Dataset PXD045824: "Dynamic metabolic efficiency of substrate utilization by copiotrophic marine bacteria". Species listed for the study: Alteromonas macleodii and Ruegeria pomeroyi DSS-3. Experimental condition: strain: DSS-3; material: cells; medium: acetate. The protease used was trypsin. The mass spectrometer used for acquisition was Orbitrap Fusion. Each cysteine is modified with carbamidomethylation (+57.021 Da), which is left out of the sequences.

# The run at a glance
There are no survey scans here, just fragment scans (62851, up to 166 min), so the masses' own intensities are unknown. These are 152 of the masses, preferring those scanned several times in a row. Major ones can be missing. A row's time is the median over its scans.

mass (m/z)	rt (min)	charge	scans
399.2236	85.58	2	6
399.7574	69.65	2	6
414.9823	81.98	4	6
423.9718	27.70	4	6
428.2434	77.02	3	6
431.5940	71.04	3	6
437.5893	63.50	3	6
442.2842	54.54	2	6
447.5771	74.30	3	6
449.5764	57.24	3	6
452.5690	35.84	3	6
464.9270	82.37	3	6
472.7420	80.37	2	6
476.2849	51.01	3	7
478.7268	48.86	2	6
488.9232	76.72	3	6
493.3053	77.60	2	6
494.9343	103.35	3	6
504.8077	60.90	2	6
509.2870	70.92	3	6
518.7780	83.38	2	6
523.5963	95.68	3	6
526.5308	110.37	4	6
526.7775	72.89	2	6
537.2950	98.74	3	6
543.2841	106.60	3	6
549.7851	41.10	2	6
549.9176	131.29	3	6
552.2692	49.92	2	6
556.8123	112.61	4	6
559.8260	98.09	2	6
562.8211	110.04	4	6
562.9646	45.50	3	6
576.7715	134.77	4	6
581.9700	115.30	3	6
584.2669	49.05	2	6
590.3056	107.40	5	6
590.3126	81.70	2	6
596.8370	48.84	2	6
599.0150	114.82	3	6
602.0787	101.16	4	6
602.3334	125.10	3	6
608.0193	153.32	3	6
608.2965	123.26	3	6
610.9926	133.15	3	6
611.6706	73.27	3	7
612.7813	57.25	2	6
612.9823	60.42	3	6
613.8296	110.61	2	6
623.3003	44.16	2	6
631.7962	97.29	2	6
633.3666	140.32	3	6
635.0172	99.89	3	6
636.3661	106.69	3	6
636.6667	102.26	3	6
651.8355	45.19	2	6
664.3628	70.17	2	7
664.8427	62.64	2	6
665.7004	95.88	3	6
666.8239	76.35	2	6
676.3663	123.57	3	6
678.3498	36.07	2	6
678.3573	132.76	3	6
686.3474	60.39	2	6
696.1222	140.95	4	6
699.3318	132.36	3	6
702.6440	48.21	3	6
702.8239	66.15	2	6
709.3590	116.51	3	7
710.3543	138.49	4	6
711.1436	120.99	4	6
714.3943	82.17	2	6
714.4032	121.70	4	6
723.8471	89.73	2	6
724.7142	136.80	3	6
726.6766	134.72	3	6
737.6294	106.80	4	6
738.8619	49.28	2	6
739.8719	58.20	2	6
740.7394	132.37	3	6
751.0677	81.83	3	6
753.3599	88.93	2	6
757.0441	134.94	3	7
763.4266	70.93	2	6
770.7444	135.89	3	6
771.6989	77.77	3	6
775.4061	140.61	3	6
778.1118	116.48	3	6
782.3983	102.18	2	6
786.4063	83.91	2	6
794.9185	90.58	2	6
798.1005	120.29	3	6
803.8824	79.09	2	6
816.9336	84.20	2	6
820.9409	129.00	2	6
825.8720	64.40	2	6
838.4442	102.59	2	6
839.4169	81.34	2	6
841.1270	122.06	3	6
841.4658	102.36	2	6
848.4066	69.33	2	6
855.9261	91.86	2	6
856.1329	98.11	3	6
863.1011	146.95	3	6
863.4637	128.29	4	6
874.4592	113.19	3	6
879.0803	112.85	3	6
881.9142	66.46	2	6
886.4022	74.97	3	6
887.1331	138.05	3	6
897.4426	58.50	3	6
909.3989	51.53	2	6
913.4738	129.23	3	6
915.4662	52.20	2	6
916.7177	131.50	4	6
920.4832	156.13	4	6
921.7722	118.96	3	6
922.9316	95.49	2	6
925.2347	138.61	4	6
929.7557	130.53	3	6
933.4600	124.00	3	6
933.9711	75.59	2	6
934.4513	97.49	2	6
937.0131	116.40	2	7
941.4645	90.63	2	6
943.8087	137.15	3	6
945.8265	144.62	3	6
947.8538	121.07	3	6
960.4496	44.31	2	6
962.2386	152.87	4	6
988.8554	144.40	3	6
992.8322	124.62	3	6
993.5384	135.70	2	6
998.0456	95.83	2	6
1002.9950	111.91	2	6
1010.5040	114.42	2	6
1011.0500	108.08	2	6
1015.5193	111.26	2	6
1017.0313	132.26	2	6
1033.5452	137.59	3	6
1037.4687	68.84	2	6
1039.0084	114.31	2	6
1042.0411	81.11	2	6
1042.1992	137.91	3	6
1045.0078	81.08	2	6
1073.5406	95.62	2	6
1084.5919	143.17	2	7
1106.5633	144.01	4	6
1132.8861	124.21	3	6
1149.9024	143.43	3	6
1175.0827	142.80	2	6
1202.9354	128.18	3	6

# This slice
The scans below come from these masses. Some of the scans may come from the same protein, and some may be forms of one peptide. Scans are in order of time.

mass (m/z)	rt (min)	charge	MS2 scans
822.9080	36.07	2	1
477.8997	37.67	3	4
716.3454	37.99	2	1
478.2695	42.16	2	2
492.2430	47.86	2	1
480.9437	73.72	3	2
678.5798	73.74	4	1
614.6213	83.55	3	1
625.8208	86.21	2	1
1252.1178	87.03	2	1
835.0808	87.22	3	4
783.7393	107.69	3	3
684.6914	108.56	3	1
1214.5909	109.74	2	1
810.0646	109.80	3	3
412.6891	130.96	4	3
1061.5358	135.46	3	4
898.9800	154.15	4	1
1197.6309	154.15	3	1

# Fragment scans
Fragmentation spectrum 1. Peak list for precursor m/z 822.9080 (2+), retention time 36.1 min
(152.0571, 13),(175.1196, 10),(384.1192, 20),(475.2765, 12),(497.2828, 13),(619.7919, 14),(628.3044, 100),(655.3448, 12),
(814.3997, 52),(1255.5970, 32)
Fragment matches: 175.12 y1, 475.28 y4, 619.79 y12-17(2+), 628.30 y12(2+), 655.34 b6, 814.40 p-17(2+), 1255.60 y12
Candidate: FNKPPAAEGEESRGR
Confidence in the match: 0.90
Alternatives: none found
Source protein: Pterin-binding enzyme domain protein (SPO1863, Q5LSA5)

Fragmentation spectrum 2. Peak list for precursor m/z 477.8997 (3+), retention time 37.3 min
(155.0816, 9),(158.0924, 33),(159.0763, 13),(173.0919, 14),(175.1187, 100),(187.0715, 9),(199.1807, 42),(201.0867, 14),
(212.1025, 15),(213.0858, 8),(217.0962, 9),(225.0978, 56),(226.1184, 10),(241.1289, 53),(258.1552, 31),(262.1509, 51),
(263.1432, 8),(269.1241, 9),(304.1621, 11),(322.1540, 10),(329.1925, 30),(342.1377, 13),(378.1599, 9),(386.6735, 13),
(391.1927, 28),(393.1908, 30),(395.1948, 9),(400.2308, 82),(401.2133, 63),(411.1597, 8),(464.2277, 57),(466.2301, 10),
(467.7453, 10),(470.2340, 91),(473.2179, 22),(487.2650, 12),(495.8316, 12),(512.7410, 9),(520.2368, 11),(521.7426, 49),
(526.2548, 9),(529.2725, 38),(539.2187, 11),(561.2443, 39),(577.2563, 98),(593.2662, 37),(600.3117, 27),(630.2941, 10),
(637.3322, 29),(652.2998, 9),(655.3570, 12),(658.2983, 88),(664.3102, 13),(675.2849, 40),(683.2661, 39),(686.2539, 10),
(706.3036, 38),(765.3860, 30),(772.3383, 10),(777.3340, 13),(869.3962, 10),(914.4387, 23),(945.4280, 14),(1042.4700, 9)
Relative to scan 1, the neutral mass is about 213.12 Da lighter. Shared peaks include that scan's b6 and y1. Shifted by that mass, divided by the ion's charge: that scan's y4 to 262.15 (y2 here), y12 to 1042.47 (y10 here), y12(2+) to 521.74 (y10(2+) here).
Fragment matches: 158.09 y1-17, 175.12 y1, 262.15 y2, 391.19 y3, 466.23 int. PPAAE, 470.23 b4-17, 473.22 y9(2+), 487.27 b4, 512.74 b10-17(2+), 520.24 y4, 521.74 y10(2+), 577.26 y5, 655.36 b6, 706.30 y6, 777.33 y7, 945.43 y9, 1042.47 y10
Candidate: FNKPPAAEGEESR
Confidence in the match: 0.99
Alternatives: none found
Source protein: Pterin-binding enzyme domain protein (SPO1863, Q5LSA5)
Further peaks fit a co-eluting peptide: LLSHGEQAEAAM[Oxidation]R/3 at m/z 476.90, with 322.15 y2, 393.19 y3, 464.23 y4, 593.27 y5, 637.33 b6, 664.31 y6, 765.39 b7

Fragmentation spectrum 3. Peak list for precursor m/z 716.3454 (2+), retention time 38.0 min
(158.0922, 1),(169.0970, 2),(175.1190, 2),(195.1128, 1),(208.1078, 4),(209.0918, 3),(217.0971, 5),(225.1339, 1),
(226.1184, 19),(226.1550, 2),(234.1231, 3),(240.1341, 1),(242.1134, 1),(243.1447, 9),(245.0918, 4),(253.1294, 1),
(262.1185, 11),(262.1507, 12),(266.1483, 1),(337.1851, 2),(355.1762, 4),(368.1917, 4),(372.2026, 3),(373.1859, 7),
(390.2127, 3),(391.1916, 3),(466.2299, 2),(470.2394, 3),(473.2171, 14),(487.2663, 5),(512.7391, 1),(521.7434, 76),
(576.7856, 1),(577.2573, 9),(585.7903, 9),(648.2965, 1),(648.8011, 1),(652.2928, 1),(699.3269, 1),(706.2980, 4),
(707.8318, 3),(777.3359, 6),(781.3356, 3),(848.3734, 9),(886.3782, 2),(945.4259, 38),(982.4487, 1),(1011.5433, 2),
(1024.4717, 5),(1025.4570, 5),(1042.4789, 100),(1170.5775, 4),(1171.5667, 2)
Same neutral mass as scan 2, in a different charge state. The peaks in common include scan 2's y3, y5, y6, y7, y9, y9(2+), y10 and y10(2+).
Fragment matches: 158.09 y1-17, 169.10 int. PA, 175.12 y1, 195.11 int. PP, 226.16 int. KP, 234.12 a2, 240.13 int. PAA, 243.14 int. NK, 245.09 b2-17, 262.12 b2, 262.15 y2, 266.15 int. PPA, 337.19 int. PPAA, 372.20 b3-18, 373.19 b3-17, 390.21 b3, 391.19 y3, 466.23 int. PPAAE, 470.24 b4-17, 473.22 y9(2+), 487.27 b4, 512.74 b10-17(2+), 521.74 y10(2+), 576.79 y11-18(2+), 577.26 y5, 585.79 y11(2+), 706.30 y6, 707.83 p-17(2+), 777.34 y7, 848.37 y8, 945.43 y9, 1024.47 b10-17, 1025.46 y10-17, 1042.48 y10, 1170.58 y11
Candidate: FNKPPAAEGEESR
Confidence in the match: 0.99
Alternatives: none found
Source protein: Pterin-binding enzyme domain protein (SPO1863, Q5LSA5)

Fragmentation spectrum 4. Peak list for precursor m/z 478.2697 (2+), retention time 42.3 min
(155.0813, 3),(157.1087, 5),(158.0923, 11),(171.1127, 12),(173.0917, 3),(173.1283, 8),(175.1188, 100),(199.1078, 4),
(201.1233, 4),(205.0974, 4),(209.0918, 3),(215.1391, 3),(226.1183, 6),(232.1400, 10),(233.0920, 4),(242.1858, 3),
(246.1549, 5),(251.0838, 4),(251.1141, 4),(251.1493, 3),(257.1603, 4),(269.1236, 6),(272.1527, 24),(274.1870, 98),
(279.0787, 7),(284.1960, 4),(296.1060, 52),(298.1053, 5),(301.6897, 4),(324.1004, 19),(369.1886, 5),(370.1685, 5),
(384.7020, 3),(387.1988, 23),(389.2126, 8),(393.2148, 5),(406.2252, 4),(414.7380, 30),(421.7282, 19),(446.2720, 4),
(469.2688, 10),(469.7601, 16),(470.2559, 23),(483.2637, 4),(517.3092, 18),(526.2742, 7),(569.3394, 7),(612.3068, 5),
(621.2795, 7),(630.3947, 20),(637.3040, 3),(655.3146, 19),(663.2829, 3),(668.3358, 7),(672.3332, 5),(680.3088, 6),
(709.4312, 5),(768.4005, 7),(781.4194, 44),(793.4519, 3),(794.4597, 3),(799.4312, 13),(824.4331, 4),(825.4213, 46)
Fragment matches: 157.11 y1-18, 158.09 y1-17, 171.11 b2, 175.12 y1, 272.15 y4(2+), 284.20 b3, 369.19 y3-18, 370.17 y3-17, 384.70 y6-17(2+), 387.20 y3, 393.21 y6(2+), 421.73 y7(2+), 469.27 p-18(2+), 469.76 p-17(2+), 526.27 y4-17, 569.34 b5, 655.31 y5-17, 768.40 y6-17, 781.42 b7, 824.43 y7-18, 825.42 y7-17
Candidate: IGIERPDR
Confidence in the match: 0.99
Alternatives: none found
Source protein: FAD:protein FMN transferase (apbE, Q5LLK1)

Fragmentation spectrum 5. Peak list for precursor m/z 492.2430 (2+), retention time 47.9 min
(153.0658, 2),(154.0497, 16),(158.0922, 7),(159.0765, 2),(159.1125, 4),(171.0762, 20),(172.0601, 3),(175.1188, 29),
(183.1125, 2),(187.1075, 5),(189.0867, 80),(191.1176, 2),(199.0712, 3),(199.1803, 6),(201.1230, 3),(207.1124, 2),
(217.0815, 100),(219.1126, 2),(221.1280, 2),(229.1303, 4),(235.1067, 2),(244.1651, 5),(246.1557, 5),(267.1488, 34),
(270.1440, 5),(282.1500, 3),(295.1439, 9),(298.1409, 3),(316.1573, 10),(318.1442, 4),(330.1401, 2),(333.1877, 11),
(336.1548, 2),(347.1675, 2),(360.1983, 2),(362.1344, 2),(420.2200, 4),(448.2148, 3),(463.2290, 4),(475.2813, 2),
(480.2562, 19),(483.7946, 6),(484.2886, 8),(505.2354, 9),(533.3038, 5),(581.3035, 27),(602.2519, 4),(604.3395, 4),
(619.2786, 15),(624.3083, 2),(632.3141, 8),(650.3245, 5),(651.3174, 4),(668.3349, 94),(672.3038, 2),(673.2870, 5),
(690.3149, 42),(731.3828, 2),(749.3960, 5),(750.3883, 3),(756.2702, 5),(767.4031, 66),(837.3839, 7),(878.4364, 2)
Fragment matches: 158.09 y1-17, 159.08 int. SA, 159.11 int. VS-28, 175.12 y1, 187.11 int. VS, 189.09 a2, 199.07 b2-18, 207.11 int. FS-28, 217.08 b2, 229.13 y2-17, 235.11 int. FS, 246.16 y2, 282.15 y5-18(2+), 298.14 b3-18, 316.16 y3-17, 318.14 int. STF-18, 333.19 y3, 336.15 int. STF, 463.23 y4-17, 480.26 y4, 581.30 y5, 650.32 y6-18, 668.33 y6, 749.40 y7-18, 767.40 y7, 878.44 y8-18
Candidate: SEVSTFSAR
Confidence in the match: 0.99
Alternatives: none found
Source protein: FAD:protein FMN transferase (apbE, Q5LLK1)
Further peaks fit a co-eluting peptide: FFANGTGDR/2 at m/z 492.73, with 295.14 b2, 347.17 y3, 448.21 y4, 505.24 y5, 619.28 y6, 690.31 y7, 837.38 y8

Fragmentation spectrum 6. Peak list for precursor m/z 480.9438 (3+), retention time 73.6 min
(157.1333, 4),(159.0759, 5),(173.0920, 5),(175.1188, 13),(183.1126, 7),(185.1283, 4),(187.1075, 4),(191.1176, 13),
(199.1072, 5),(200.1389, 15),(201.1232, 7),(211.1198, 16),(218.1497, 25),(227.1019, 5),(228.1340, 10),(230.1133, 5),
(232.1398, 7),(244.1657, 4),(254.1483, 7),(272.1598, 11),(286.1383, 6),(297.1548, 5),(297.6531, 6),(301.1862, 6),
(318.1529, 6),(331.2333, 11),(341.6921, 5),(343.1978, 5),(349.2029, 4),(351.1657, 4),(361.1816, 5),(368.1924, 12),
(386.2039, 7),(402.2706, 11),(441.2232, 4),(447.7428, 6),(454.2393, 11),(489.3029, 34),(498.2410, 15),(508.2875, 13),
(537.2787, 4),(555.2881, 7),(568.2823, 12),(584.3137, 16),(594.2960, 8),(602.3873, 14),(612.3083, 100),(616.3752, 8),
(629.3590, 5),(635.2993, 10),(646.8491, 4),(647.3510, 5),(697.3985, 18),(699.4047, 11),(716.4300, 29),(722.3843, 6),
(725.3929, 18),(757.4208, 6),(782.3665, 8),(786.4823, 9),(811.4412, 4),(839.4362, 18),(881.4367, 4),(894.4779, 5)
Fragment matches: 157.13 int. AI-28, 159.08 int. TG, 185.13 int. AI, 199.11 int. PE-28, 200.14 y2-18, 201.12 y2-17, 211.12 b2-17, 218.15 y2, 227.10 int. PE, 228.13 int. IN, 254.15 int. TGI-18, 272.16 int. TGI, 297.65 b6-18(2+), 331.23 y3, 343.20 int. SAIA, 386.20 int. TGIN, 402.27 y4, 454.24 b4, 489.30 y5, 537.28 b5-18, 555.29 b5, 584.31 a6, 594.30 b6-18, 602.39 y6, 612.31 b6, 697.40 a7, 699.40 y7-17, 716.43 y7, 725.39 b7, 811.44 a8, 839.44 b8
Candidate: ARPETGINLSAIAK
Confidence in the match: 0.99
Alternatives: none found
Source protein: FAD:protein FMN transferase (apbE, Q5LLK1)
Further peaks fit a co-eluting peptide: AFGDNTDGMEVFHHEGR/4 at m/z 480.46, with 175.12 y1, 232.14 y2, 361.18 y3, 498.24 y4, 635.30 y5, 782.37 y6, 881.44 y7

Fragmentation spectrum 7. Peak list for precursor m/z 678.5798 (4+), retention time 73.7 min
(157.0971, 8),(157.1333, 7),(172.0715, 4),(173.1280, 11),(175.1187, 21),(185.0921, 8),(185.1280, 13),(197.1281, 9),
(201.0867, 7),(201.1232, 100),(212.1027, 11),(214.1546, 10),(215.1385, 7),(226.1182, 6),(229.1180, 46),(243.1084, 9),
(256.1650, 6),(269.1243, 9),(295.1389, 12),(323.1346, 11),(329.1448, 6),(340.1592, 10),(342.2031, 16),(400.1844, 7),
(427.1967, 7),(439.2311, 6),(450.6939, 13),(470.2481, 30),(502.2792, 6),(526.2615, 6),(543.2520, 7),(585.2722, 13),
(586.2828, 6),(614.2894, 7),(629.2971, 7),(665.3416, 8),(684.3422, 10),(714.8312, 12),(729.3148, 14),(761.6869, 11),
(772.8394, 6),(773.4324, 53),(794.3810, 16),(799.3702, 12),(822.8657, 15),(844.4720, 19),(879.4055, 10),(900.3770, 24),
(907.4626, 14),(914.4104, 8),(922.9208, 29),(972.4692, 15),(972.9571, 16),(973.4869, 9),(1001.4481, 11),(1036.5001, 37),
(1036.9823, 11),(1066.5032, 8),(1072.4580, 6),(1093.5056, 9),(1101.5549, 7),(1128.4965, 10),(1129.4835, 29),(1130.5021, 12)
Fragment matches: 157.10 int. SP-28, 172.07 int. NG, 175.12 y1, 185.09 int. SP, 197.13 int. IT-18, 201.12 a2, 212.10 int. PN, 215.14 int. IT, 229.12 b2, 243.11 int. NGA, 269.12 int. PNG, 340.16 int. PNGA, 342.20 b3, 400.18 y7(2+), 439.23 int. PNGAV, 470.25 y4, 526.26 int. PNGAVS, 585.27 y5, 629.30 y12(2+), 684.34 y6, 714.83 y14(2+), 761.69 y23(3+), 799.37 y7, 822.87 y16(2+), 879.41 y17(2+), 914.41 y8, 922.92 y18(2+), 972.47 y19(2+), 1036.50 y21(2+), 1072.46 y10, 1093.51 y22(2+), 1129.48 y11
Candidate: DIISPNGAVSITDGNKGASDDVDGHTR
Confidence in the match: 0.99
Alternatives: none found
Source protein: Oxidoreductase, Gfo/Idh/MocA family (SPO1836, Q5LSD2)
Further peaks fit a co-eluting peptide: DRAAEADNGVEIEYHAFK/3 at m/z 678.99, with 502.28 y4, 543.25 b5, 614.29 b6, 665.34 y5, 729.31 b7, 794.38 y6, 900.38 b9, 907.46 y7, 1128.50 b11

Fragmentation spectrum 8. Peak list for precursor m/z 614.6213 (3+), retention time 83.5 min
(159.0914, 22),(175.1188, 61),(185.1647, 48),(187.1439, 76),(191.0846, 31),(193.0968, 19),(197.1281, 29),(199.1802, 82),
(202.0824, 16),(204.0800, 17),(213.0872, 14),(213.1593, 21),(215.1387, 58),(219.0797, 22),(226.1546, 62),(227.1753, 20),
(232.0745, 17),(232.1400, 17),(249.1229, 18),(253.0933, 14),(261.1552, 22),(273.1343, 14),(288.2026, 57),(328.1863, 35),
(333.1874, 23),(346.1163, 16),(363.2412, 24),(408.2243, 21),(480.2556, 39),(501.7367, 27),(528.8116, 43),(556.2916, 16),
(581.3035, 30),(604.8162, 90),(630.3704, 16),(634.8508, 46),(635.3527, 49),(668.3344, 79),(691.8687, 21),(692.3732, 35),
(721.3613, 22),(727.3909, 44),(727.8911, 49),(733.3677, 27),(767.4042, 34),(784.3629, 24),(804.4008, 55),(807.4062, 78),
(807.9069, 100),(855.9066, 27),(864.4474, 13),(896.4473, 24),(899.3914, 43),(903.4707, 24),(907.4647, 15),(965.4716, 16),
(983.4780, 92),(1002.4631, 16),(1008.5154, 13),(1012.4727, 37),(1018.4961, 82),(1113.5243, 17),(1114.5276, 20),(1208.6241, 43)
Relative to scan 5, this peptide measures about 858.37 Da heavier. Shared peaks include that scan's y1, y3, y4, y5, y6 and y7.
Fragment matches: 159.09 imm. W, 175.12 y1, 191.08 a2, 219.08 b2, 333.19 y3, 480.26 y4, 556.29 y10(2+), 581.30 y5, 604.82 y11(2+), 668.33 y6, 767.40 y7, 855.91 y15(2+), 896.45 y8, 965.47 y9-18, 983.48 y9, 1208.62 y11
Candidate: MSNWDPKSEVSTFSAR
Confidence in the match: 0.99
Alternatives: none found
Source protein: FAD:protein FMN transferase (apbE, Q5LLK1)

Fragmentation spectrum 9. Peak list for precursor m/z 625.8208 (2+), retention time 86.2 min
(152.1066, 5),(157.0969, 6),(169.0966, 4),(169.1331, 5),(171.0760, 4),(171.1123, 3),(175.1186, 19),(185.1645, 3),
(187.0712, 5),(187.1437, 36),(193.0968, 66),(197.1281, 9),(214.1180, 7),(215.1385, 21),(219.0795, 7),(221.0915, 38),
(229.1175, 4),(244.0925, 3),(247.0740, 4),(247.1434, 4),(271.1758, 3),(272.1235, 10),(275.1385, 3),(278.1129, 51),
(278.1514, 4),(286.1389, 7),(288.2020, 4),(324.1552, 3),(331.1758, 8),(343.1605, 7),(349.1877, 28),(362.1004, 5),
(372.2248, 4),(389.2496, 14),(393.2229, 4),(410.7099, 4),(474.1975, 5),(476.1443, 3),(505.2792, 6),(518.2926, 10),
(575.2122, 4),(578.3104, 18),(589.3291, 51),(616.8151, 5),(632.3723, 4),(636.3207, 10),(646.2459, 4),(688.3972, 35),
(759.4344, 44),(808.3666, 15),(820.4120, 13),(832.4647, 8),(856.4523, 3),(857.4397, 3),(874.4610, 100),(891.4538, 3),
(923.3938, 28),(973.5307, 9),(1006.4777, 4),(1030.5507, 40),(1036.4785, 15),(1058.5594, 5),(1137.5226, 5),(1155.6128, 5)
Fragment matches: 157.10 int. GV, 171.11 int. AV, 175.12 y1, 187.07 int. DA, 187.14 int. TL-28, 193.10 a2, 197.13 int. TL-18, 215.14 int. TL, 221.09 b2, 271.18 y2-17, 272.12 int. GVD, 278.11 b3, 286.14 int. VDA, 288.20 y2, 343.16 int. GVDA, 372.22 y3-17, 389.25 y3, 474.20 b5-18, 518.29 y4, 589.33 y5, 616.82 p-18(2+), 688.40 y6, 759.43 y7, 856.45 y8-18, 857.44 y8-17, 874.46 y8, 973.53 y9, 1030.55 y10
Candidate: GYGVDAVAETLR
Confidence in the match: 0.99
Alternatives: none found
Source protein: FAD:protein FMN transferase (apbE, Q5LLK1)
Further peaks fit a co-eluting peptide: VNFDGADPPEPVKDAFR/3 at m/z 625.31, with 214.12 b2, 393.22 y3, 832.46 y7, 1058.56 y9, 1155.61 y10

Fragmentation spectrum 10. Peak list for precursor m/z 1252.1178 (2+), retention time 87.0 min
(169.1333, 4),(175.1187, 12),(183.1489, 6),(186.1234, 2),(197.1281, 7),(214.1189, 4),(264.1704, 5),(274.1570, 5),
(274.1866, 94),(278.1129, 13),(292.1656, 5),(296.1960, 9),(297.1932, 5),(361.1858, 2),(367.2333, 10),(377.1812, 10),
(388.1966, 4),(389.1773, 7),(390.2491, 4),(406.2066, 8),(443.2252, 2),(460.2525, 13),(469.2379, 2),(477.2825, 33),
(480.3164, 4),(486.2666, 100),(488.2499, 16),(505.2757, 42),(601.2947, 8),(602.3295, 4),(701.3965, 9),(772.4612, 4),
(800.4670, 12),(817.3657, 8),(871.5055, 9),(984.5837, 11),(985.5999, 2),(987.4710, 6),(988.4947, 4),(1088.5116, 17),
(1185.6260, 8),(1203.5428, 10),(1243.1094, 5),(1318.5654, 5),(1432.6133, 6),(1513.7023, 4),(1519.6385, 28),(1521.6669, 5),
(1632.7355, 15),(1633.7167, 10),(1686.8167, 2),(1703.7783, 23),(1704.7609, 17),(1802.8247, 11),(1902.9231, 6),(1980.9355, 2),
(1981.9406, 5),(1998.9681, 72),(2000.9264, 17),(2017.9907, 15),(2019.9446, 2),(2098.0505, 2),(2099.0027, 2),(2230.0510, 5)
Fragment matches: 169.13 int. VP-28, 175.12 y1, 186.12 int. NV-28, 197.13 int. VP, 214.12 int. NV, 264.17 a2, 274.16 b2-18, 274.19 y2, 278.11 int. YN, 292.17 b2, 296.20 int. VPV, 367.23 int. PVVA, 377.18 int. YNV, 388.20 b3-18, 389.18 b3-17, 406.21 b3, 469.24 y4-17, 477.28 a4, 480.32 int. PVVAI, 486.27 y4, 488.25 b4-17, 505.28 b4, 601.29 y5, 602.33 b5, 701.40 b6, 800.47 b7, 817.37 y7, 871.51 b8, 984.58 b9, 987.47 y9, 1088.51 y10, 1203.54 y11, 1243.11 p-18(2+), 1318.57 y12, 1432.61 y13, 1519.64 y14, 1632.74 y15, 1703.78 y16, 1802.82 y17, 1902.92 b18, 1980.94 y19-18, 1981.94 y19-17, 1998.97 y19, 2000.93 b19-17, 2017.99 b19, 2098.05 y20, 2230.05 b21
Candidate: KYNVPVVAISNDDTGISEDPDVR
Confidence in the match: 0.99
Alternatives: none found
Source protein: Pterin-binding enzyme domain protein (SPO1863, Q5LSA5)

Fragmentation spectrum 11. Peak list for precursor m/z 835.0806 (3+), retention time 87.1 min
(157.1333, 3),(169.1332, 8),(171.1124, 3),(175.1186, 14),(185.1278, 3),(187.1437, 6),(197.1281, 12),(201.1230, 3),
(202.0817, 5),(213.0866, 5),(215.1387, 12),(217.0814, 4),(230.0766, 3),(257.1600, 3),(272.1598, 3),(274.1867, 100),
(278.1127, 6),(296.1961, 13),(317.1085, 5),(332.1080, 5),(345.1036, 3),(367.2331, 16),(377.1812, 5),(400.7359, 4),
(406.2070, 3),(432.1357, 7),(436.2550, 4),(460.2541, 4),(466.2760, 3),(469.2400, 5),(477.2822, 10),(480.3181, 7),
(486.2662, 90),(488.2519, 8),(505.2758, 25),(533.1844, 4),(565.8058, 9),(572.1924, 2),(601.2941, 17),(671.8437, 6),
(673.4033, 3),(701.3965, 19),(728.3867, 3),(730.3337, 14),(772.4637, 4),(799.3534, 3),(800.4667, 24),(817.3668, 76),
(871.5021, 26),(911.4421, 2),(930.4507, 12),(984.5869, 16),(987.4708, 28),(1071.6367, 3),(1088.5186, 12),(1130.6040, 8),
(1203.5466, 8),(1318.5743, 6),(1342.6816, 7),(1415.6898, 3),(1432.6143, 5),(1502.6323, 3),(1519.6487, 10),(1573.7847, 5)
Same neutral mass as scan 10, in a different charge state and at about the same time. The peaks in common include scan 10's y5, y7, y9, y10, y11, y12, y13 and y14.
Fragment matches: 157.13 int. AI-28, 169.13 int. VP-28, 171.11 int. VA, 175.12 y1, 185.13 int. AI, 197.13 int. VP, 201.12 int. IS, 202.08 int. SN, 213.09 int. DP, 217.08 int. DT, 230.08 int. ND, 257.16 y2-17, 272.16 int. AIS, 274.19 y2, 278.11 int. YN, 296.20 int. VPV, 317.11 int. SND, 332.11 int. DDT, 345.10 int. NDD, 367.23 int. PVVA, 377.18 int. YNV, 400.74 b7(2+), 406.21 b3, 432.14 int. SNDD, 436.26 b8(2+), 469.24 y4-17, 477.28 a4, 480.32 int. PVVAI, 486.27 y4, 488.25 b4-17, 505.28 b4, 601.29 y5, 673.40 a6, 701.40 b6, 730.33 y6, 799.35 y7-18, 800.47 b7, 817.37 y7, 871.50 b8, 930.45 y8, 984.59 b9, 987.47 y9, 1088.52 y10, 1203.55 y11, 1318.57 y12, 1432.61 y13, 1502.63 y14-17, 1519.65 y14, 1573.78 b15
Candidate: KYNVPVVAISNDDTGISEDPDVR
Confidence in the match: 0.99
Alternatives: none found
Source protein: Pterin-binding enzyme domain protein (SPO1863, Q5LSA5)

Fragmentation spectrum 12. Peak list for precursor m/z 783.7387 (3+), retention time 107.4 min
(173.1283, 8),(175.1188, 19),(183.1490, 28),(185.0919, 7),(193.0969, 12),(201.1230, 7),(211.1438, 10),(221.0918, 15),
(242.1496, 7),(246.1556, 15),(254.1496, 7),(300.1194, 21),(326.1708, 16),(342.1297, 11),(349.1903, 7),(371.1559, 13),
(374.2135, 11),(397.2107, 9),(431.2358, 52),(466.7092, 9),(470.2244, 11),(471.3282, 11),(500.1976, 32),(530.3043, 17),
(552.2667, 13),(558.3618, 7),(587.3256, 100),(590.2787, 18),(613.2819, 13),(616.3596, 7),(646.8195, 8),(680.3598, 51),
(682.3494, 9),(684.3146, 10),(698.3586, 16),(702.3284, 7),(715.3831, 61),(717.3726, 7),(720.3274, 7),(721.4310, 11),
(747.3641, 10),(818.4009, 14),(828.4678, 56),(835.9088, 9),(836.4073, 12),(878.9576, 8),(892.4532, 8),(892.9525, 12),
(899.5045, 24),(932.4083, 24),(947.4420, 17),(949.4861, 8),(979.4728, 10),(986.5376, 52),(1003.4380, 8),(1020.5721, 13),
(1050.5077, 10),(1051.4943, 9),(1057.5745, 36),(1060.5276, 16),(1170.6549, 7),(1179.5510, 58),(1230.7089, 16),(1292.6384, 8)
Fragment matches: 175.12 y1, 183.15 int. PI-28, 185.09 int. PS, 211.14 int. PI, 242.15 int. LQ, 246.16 y2, 300.12 int. PSD, 326.17 int. DPI, 342.13 int. PED, 371.16 int. PSDA, 374.21 y3, 431.24 y4, 470.22 b4, 500.20 int. PSDAE, 530.30 y5, 552.27 int. PEDPI, 587.33 y6, 590.28 b11(2+), 613.28 int. PSDAEI, 646.82 b12(2+), 680.36 b6, 698.36 y7-17, 715.38 y7, 828.47 y8, 899.50 y9, 979.47 b9, 986.54 y10, 1050.51 b10, 1057.57 y11, 1170.65 y12, 1179.55 b11, 1292.64 b12
Candidate: KPEDPIPSDAEIASALQGVGQAR
Confidence in the match: 0.99
Alternatives: none found
Source protein: FAD:protein FMN transferase (apbE, Q5LLK1)
Further peaks fit a co-eluting peptide: GYVSADKNRPEDAPIGLIPIDAIYSPVKK/4 at m/z 782.43, with 221.09 b2, 471.33 y4, 558.36 y5, 1020.57 y9, 1230.71 y11

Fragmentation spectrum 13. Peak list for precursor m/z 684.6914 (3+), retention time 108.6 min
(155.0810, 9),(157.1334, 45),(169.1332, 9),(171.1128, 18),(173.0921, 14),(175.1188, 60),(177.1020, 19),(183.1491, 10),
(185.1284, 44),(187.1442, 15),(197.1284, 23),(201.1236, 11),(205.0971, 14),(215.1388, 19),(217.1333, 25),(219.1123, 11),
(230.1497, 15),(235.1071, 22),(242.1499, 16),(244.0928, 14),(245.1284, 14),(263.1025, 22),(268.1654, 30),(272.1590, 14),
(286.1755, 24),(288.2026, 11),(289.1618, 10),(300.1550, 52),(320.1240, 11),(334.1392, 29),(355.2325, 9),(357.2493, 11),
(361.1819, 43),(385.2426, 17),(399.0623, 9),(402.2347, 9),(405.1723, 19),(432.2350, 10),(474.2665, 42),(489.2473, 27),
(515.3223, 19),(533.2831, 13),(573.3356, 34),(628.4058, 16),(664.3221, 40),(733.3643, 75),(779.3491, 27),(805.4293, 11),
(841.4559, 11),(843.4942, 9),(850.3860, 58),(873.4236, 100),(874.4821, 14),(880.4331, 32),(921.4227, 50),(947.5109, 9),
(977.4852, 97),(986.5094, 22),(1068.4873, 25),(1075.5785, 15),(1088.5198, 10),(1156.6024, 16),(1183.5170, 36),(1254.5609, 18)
Fragment matches: 175.12 y1, 230.15 b2, 268.17 int. TAI-18, 286.18 int. TAI, 320.12 int. GFD, 355.23 int. AIIG, 361.18 y3, 402.23 b4, 474.27 y4, 489.25 y8(2+), 515.32 b5, 573.34 y5, 628.41 b6, 733.36 y6, 880.43 y7, 947.51 b9, 977.49 y8, 1075.58 b10, 1088.52 y9-17
Candidate: TKTAIIGFDQPFCVIGER
Confidence in the match: 0.99
Alternatives: none found
Source protein: Pterin-binding enzyme domain protein (SPO1863, Q5LSA5)
Further peaks fit a co-eluting peptide: IADFAADMTAWR/2 at m/z 684.32, with 185.13 b2, 300.16 b3, 432.24 y3, 533.28 y4, 664.32 y5, 779.35 y6, 850.39 y7, 921.42 y8, 1068.49 y9, 1183.52 y10, 1254.56 y11

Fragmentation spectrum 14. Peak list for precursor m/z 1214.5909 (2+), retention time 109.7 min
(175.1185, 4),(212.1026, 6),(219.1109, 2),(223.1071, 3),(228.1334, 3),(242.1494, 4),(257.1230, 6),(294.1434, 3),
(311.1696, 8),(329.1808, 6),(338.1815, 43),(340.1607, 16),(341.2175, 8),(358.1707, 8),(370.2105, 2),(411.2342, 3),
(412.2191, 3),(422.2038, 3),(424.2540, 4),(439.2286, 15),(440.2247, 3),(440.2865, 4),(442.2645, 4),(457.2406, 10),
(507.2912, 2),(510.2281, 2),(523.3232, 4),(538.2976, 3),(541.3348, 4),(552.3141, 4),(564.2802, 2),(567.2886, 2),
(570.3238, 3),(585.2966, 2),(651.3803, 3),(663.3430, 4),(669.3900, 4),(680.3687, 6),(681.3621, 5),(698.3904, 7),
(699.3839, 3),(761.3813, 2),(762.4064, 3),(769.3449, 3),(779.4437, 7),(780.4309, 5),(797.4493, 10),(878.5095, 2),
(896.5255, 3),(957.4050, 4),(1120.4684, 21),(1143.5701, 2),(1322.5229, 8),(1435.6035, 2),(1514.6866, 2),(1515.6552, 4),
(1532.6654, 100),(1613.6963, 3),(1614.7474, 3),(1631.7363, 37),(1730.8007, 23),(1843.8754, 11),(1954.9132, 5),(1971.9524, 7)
Fragment matches: 175.12 y1, 228.13 int. VQ, 242.15 int. QL, 257.12 b3, 311.17 int. QTV-18, 329.18 int. QTV, 338.18 y2, 340.16 b4-18, 341.22 int. VQL, 358.17 b4, 439.23 b5-18, 440.29 int. VQLV, 442.26 int. TVQL, 457.24 b5, 510.23 y4, 567.29 b6-18, 585.30 b6, 680.37 b7-18, 681.36 b7-17, 769.34 y7, 779.44 b8-18, 780.43 b8-17, 797.45 b8, 878.51 b9-18, 896.53 b9, 957.41 y9, 1120.47 y10, 1322.52 y12, 1435.60 y13, 1532.67 y14, 1631.74 y15, 1730.80 y16, 1843.88 y17, 1954.91 y18-17, 1971.95 y18
Candidate: GAQTVQLVVPISDYGMATSGDYR
Confidence in the match: 0.99
Alternatives: none found
Source protein: FAD:protein FMN transferase (apbE, Q5LLK1)

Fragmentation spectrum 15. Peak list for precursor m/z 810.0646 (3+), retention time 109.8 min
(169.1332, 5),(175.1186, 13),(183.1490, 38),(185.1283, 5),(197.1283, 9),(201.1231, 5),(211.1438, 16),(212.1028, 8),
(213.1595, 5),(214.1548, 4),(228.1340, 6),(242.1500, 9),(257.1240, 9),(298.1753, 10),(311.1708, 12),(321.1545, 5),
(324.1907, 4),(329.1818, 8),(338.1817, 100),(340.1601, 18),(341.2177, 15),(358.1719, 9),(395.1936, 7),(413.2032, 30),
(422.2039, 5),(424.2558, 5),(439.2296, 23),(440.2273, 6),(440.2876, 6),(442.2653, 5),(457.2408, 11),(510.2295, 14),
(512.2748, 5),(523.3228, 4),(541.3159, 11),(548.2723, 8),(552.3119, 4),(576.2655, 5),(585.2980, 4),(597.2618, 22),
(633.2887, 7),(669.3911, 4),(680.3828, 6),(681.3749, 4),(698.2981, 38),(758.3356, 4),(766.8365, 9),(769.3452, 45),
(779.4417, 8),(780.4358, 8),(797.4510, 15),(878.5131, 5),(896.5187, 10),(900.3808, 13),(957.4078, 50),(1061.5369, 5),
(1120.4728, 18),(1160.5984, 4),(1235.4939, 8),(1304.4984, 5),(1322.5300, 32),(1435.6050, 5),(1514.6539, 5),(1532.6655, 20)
Same neutral mass as scan 14, at another charge and at about the same time. Recurring here: that scan's y2, y4, y7, y9, y10, y12, y13 and y14.
Fragment matches: 169.13 int. VP-28, 175.12 y1, 183.15 int. PI-28, 197.13 int. VP, 201.12 int. TV, 211.14 int. PI, 213.16 int. LV, 214.15 int. QL-28, 228.13 int. VQ, 242.15 int. QL, 257.12 b3, 298.18 int. PIS, 311.17 int. QTV-18, 321.15 y2-17, 329.18 int. QTV, 338.18 y2, 340.16 b4-18, 341.22 int. VQL, 358.17 b4, 413.20 int. PISD, 439.23 b5-18, 440.29 int. VQLV, 442.27 int. TVQL, 457.24 b5, 510.23 y4, 576.27 int. PISDY, 585.30 b6, 597.26 y5, 633.29 int. PISDYG, 766.84 y14(2+), 769.35 y7, 779.44 b8-18, 797.45 b8, 878.51 b9-18, 896.52 b9, 900.38 y8, 957.41 y9, 1120.47 y10, 1235.49 y11, 1322.53 y12, 1435.61 y13, 1514.65 y14-18, 1532.67 y14
Candidate: GAQTVQLVVPISDYGMATSGDYR
Confidence in the match: 0.99
Alternatives: none found
Source protein: FAD:protein FMN transferase (apbE, Q5LLK1)

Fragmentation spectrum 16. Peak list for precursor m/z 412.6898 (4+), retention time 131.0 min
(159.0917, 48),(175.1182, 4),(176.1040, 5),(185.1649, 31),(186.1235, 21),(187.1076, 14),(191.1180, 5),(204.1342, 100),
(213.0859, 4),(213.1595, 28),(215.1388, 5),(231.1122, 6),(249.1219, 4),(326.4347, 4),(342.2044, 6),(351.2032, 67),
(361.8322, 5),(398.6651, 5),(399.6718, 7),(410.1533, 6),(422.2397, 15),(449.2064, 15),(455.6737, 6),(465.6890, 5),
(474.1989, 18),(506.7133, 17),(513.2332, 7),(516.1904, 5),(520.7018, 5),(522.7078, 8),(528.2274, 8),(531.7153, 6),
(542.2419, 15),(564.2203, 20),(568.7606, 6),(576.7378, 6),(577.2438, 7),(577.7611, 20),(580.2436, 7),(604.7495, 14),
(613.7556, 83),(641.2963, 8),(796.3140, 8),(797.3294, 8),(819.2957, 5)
Fragment matches: none
Candidate: no confident match

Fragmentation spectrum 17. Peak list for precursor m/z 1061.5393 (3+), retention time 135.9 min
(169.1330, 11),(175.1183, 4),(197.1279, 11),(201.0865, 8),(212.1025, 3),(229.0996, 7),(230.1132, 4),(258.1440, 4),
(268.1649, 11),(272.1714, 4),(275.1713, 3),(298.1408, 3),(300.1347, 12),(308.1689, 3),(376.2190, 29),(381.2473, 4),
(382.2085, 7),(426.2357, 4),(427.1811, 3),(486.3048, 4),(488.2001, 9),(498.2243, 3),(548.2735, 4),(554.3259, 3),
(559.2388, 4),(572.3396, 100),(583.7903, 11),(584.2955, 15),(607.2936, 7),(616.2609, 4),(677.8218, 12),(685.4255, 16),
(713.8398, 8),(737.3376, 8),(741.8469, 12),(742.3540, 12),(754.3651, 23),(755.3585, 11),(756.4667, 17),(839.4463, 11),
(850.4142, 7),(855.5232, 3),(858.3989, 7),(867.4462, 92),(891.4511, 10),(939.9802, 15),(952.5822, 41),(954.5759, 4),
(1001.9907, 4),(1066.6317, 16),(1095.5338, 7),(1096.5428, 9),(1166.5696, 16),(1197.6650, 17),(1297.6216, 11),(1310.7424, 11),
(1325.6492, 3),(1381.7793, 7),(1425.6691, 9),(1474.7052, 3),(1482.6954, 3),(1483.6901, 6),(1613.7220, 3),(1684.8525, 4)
Fragment matches: 169.13 int. PV-28, 197.13 int. PV, 212.10 int. NP, 229.10 int. PM, 230.11 int. TQ, 258.14 y2-17, 268.16 int. PVA, 275.17 y2, 300.13 int. PMA, 308.17 b3, 376.22 y3, 381.25 int. PVAL, 382.21 int. NPVA, 426.24 int. PVTQ, 488.20 int. PMAMG, 548.27 b10(2+), 554.33 y5-18, 559.24 int. PMAMGA, 572.34 y5, 583.79 b11(2+), 584.30 b11(2+) 13C, 607.29 b6, 677.82 b13(2+), 685.43 y6, 737.34 b7-17, 741.85 b15(2+), 742.35 b15(2+) 13C, 754.37 b7, 756.47 y7, 839.45 a8, 850.41 b8-17, 855.52 y8, 867.45 b8, 952.58 y9, 1066.63 y10, 1095.53 b10, 1096.54 b10 13C, 1166.57 b11, 1197.67 y11, 1297.62 b12, 1310.74 y12, 1381.78 y13, 1425.67 b14, 1482.70 b15, 1613.72 b16
Candidate: HGINNAFLPMAMGAGMTSAIMNPVALPVTQK
Confidence in the match: 0.99
Alternatives: none found
Source protein: Pterin-binding enzyme domain protein (SPO1863, Q5LSA5)

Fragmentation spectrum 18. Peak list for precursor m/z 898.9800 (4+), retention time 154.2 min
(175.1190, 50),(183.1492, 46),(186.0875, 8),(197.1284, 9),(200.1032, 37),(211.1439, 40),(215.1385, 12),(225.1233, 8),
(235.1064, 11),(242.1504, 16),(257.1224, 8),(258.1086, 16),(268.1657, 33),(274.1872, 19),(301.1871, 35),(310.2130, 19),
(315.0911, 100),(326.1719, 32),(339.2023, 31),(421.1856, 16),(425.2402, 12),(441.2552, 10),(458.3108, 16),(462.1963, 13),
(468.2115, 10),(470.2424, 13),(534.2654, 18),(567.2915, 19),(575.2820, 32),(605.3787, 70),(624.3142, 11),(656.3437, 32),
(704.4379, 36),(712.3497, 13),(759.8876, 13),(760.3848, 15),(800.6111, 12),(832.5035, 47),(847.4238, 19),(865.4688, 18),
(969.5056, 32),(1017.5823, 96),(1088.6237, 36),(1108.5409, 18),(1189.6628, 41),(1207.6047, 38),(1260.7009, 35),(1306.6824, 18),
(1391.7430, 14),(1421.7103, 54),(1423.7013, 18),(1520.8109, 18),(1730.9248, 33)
Fragment matches: 175.12 y1, 183.15 int. IP-28, 186.09 int. GQ, 211.14 int. IP, 242.15 int. IGA, 257.12 int. QQ, 258.11 b3, 268.17 int. GIP, 274.19 y2, 310.21 int. PLV, 326.17 int. DPL, 339.20 int. GIPA, 421.19 int. PAHD, 425.24 int. VDPL, 441.26 int. PLVM, 458.31 y4, 462.20 b5, 470.24 int. PIGAM, 534.27 int. PAHDI, 575.28 b6, 605.38 y5, 704.44 y6, 759.89 b15(2+), 760.38 b15(2+) 13C, 832.50 y7, 865.47 y17(2+), 1017.58 y9, 1088.62 y10, 1108.54 b11, 1189.66 y11, 1207.60 b12, 1260.70 y12, 1306.68 b13, 1391.74 y13, 1421.71 b14, 1730.92 b17
Candidate: AADFGIPAHDIVVDPLVMPIGAMATAGQQVFALVR isolated at M+2
Confidence in the match: 0.99
Alternatives: none found
Source protein: Pterin-binding enzyme domain protein (SPO1863, Q5LSA5)

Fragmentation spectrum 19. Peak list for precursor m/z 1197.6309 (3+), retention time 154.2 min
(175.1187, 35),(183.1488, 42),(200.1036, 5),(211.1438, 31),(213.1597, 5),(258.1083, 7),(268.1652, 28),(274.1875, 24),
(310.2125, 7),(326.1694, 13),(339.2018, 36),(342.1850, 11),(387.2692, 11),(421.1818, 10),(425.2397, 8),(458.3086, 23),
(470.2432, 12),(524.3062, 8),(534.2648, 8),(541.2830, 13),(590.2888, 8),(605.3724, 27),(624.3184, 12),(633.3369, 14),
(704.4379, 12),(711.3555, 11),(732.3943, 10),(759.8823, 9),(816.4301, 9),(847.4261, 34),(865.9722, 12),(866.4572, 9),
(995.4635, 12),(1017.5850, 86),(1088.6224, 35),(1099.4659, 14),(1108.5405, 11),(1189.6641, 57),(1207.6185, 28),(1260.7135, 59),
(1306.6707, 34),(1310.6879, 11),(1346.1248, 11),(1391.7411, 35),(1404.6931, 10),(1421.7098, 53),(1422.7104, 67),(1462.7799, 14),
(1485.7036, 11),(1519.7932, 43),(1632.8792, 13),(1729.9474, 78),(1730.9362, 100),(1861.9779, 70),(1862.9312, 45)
Fragment matches: 175.12 y1, 183.15 int. IP-28, 211.14 int. IP, 213.16 int. IV, 258.11 b3, 268.17 int. GIP, 274.19 y2, 310.21 int. PLV, 326.17 int. DPL, 339.20 int. GIPA, 342.19 int. MPI, 387.27 y3, 421.18 int. PAHD, 425.24 int. VDPL, 458.31 y4, 470.24 int. PIGAM, 534.26 int. PAHDI, 541.28 int. PIGAMA, 605.37 y5, 633.34 int. PAHDIV, 704.44 y6, 711.36 b14(2+), 759.88 b15(2+), 816.43 b16(2+), 865.97 b17(2+), 995.46 b10, 1017.59 y9, 1088.62 y10, 1108.54 b11, 1189.66 y11, 1207.62 b12, 1260.71 y12, 1306.67 b13, 1391.74 y13, 1421.71 b14, 1422.71 b14 13C, 1462.78 y14, 1519.79 y15, 1632.88 y16, 1729.95 y17, 1730.94 b17, 1861.98 b18
Candidate: AADFGIPAHDIVVDPLVMPIGAMATAGQQVFALVR
Confidence in the match: 0.99
Alternatives: none found
Source protein: Pterin-binding enzyme domain protein (SPO1863, Q5LSA5)

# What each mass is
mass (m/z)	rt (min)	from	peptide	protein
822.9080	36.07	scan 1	FNKPPAAEGEESRGR	Pterin-binding enzyme domain protein (Q5LSA5)
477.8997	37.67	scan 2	FNKPPAAEGEESR	Pterin-binding enzyme domain protein (Q5LSA5)
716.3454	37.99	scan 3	FNKPPAAEGEESR	Pterin-binding enzyme domain protein (Q5LSA5)
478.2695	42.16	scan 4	IGIERPDR	apbE
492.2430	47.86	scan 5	SEVSTFSAR	apbE
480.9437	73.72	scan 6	ARPETGINLSAIAK	apbE
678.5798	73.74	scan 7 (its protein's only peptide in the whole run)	DIISPNGAVSITDGNKGASDDVDGHTR	Oxidoreductase, Gfo/Idh/MocA family (Q5LSD2) (rests on one peptide)
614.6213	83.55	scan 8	MSNWDPKSEVSTFSAR	apbE
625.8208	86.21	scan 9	GYGVDAVAETLR	apbE
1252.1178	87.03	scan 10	KYNVPVVAISNDDTGISEDPDVR	Pterin-binding enzyme domain protein (Q5LSA5)
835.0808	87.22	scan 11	KYNVPVVAISNDDTGISEDPDVR	Pterin-binding enzyme domain protein (Q5LSA5)
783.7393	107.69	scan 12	KPEDPIPSDAEIASALQGVGQAR	apbE
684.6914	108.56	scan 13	TKTAIIGFDQPFCVIGER	Pterin-binding enzyme domain protein (Q5LSA5)
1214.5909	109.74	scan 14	GAQTVQLVVPISDYGMATSGDYR	apbE
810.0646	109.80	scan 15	GAQTVQLVVPISDYGMATSGDYR	apbE
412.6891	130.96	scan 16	no label	-
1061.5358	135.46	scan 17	HGINNAFLPMAMGAGMTSAIMNPVALPVTQK	Pterin-binding enzyme domain protein (Q5LSA5)
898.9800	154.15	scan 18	AADFGIPAHDIVVDPLVMPIGAMATAGQQVFALVR isolated at M+2	Pterin-binding enzyme domain protein (Q5LSA5)
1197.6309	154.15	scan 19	AADFGIPAHDIVVDPLVMPIGAMATAGQQVFALVR	Pterin-binding enzyme domain protein (Q5LSA5)

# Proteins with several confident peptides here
- Scans 1, 2, 3, 10, 11, 13, 17, 18 and 19: 6 peptides of Pterin-binding enzyme domain protein (SPO1863, Q5LSA5). These scans cover residues 10-27, 142-164, 175-209, 234-264 and 328-342 of its 353 residues.
- Scans 4, 5, 6, 8, 9, 12, 14 and 15: 7 peptides of FAD:protein FMN transferase (apbE, Q5LLK1). These scans cover residues 84-99, 146-168, 182-207 and 236-266 of its 361 residues.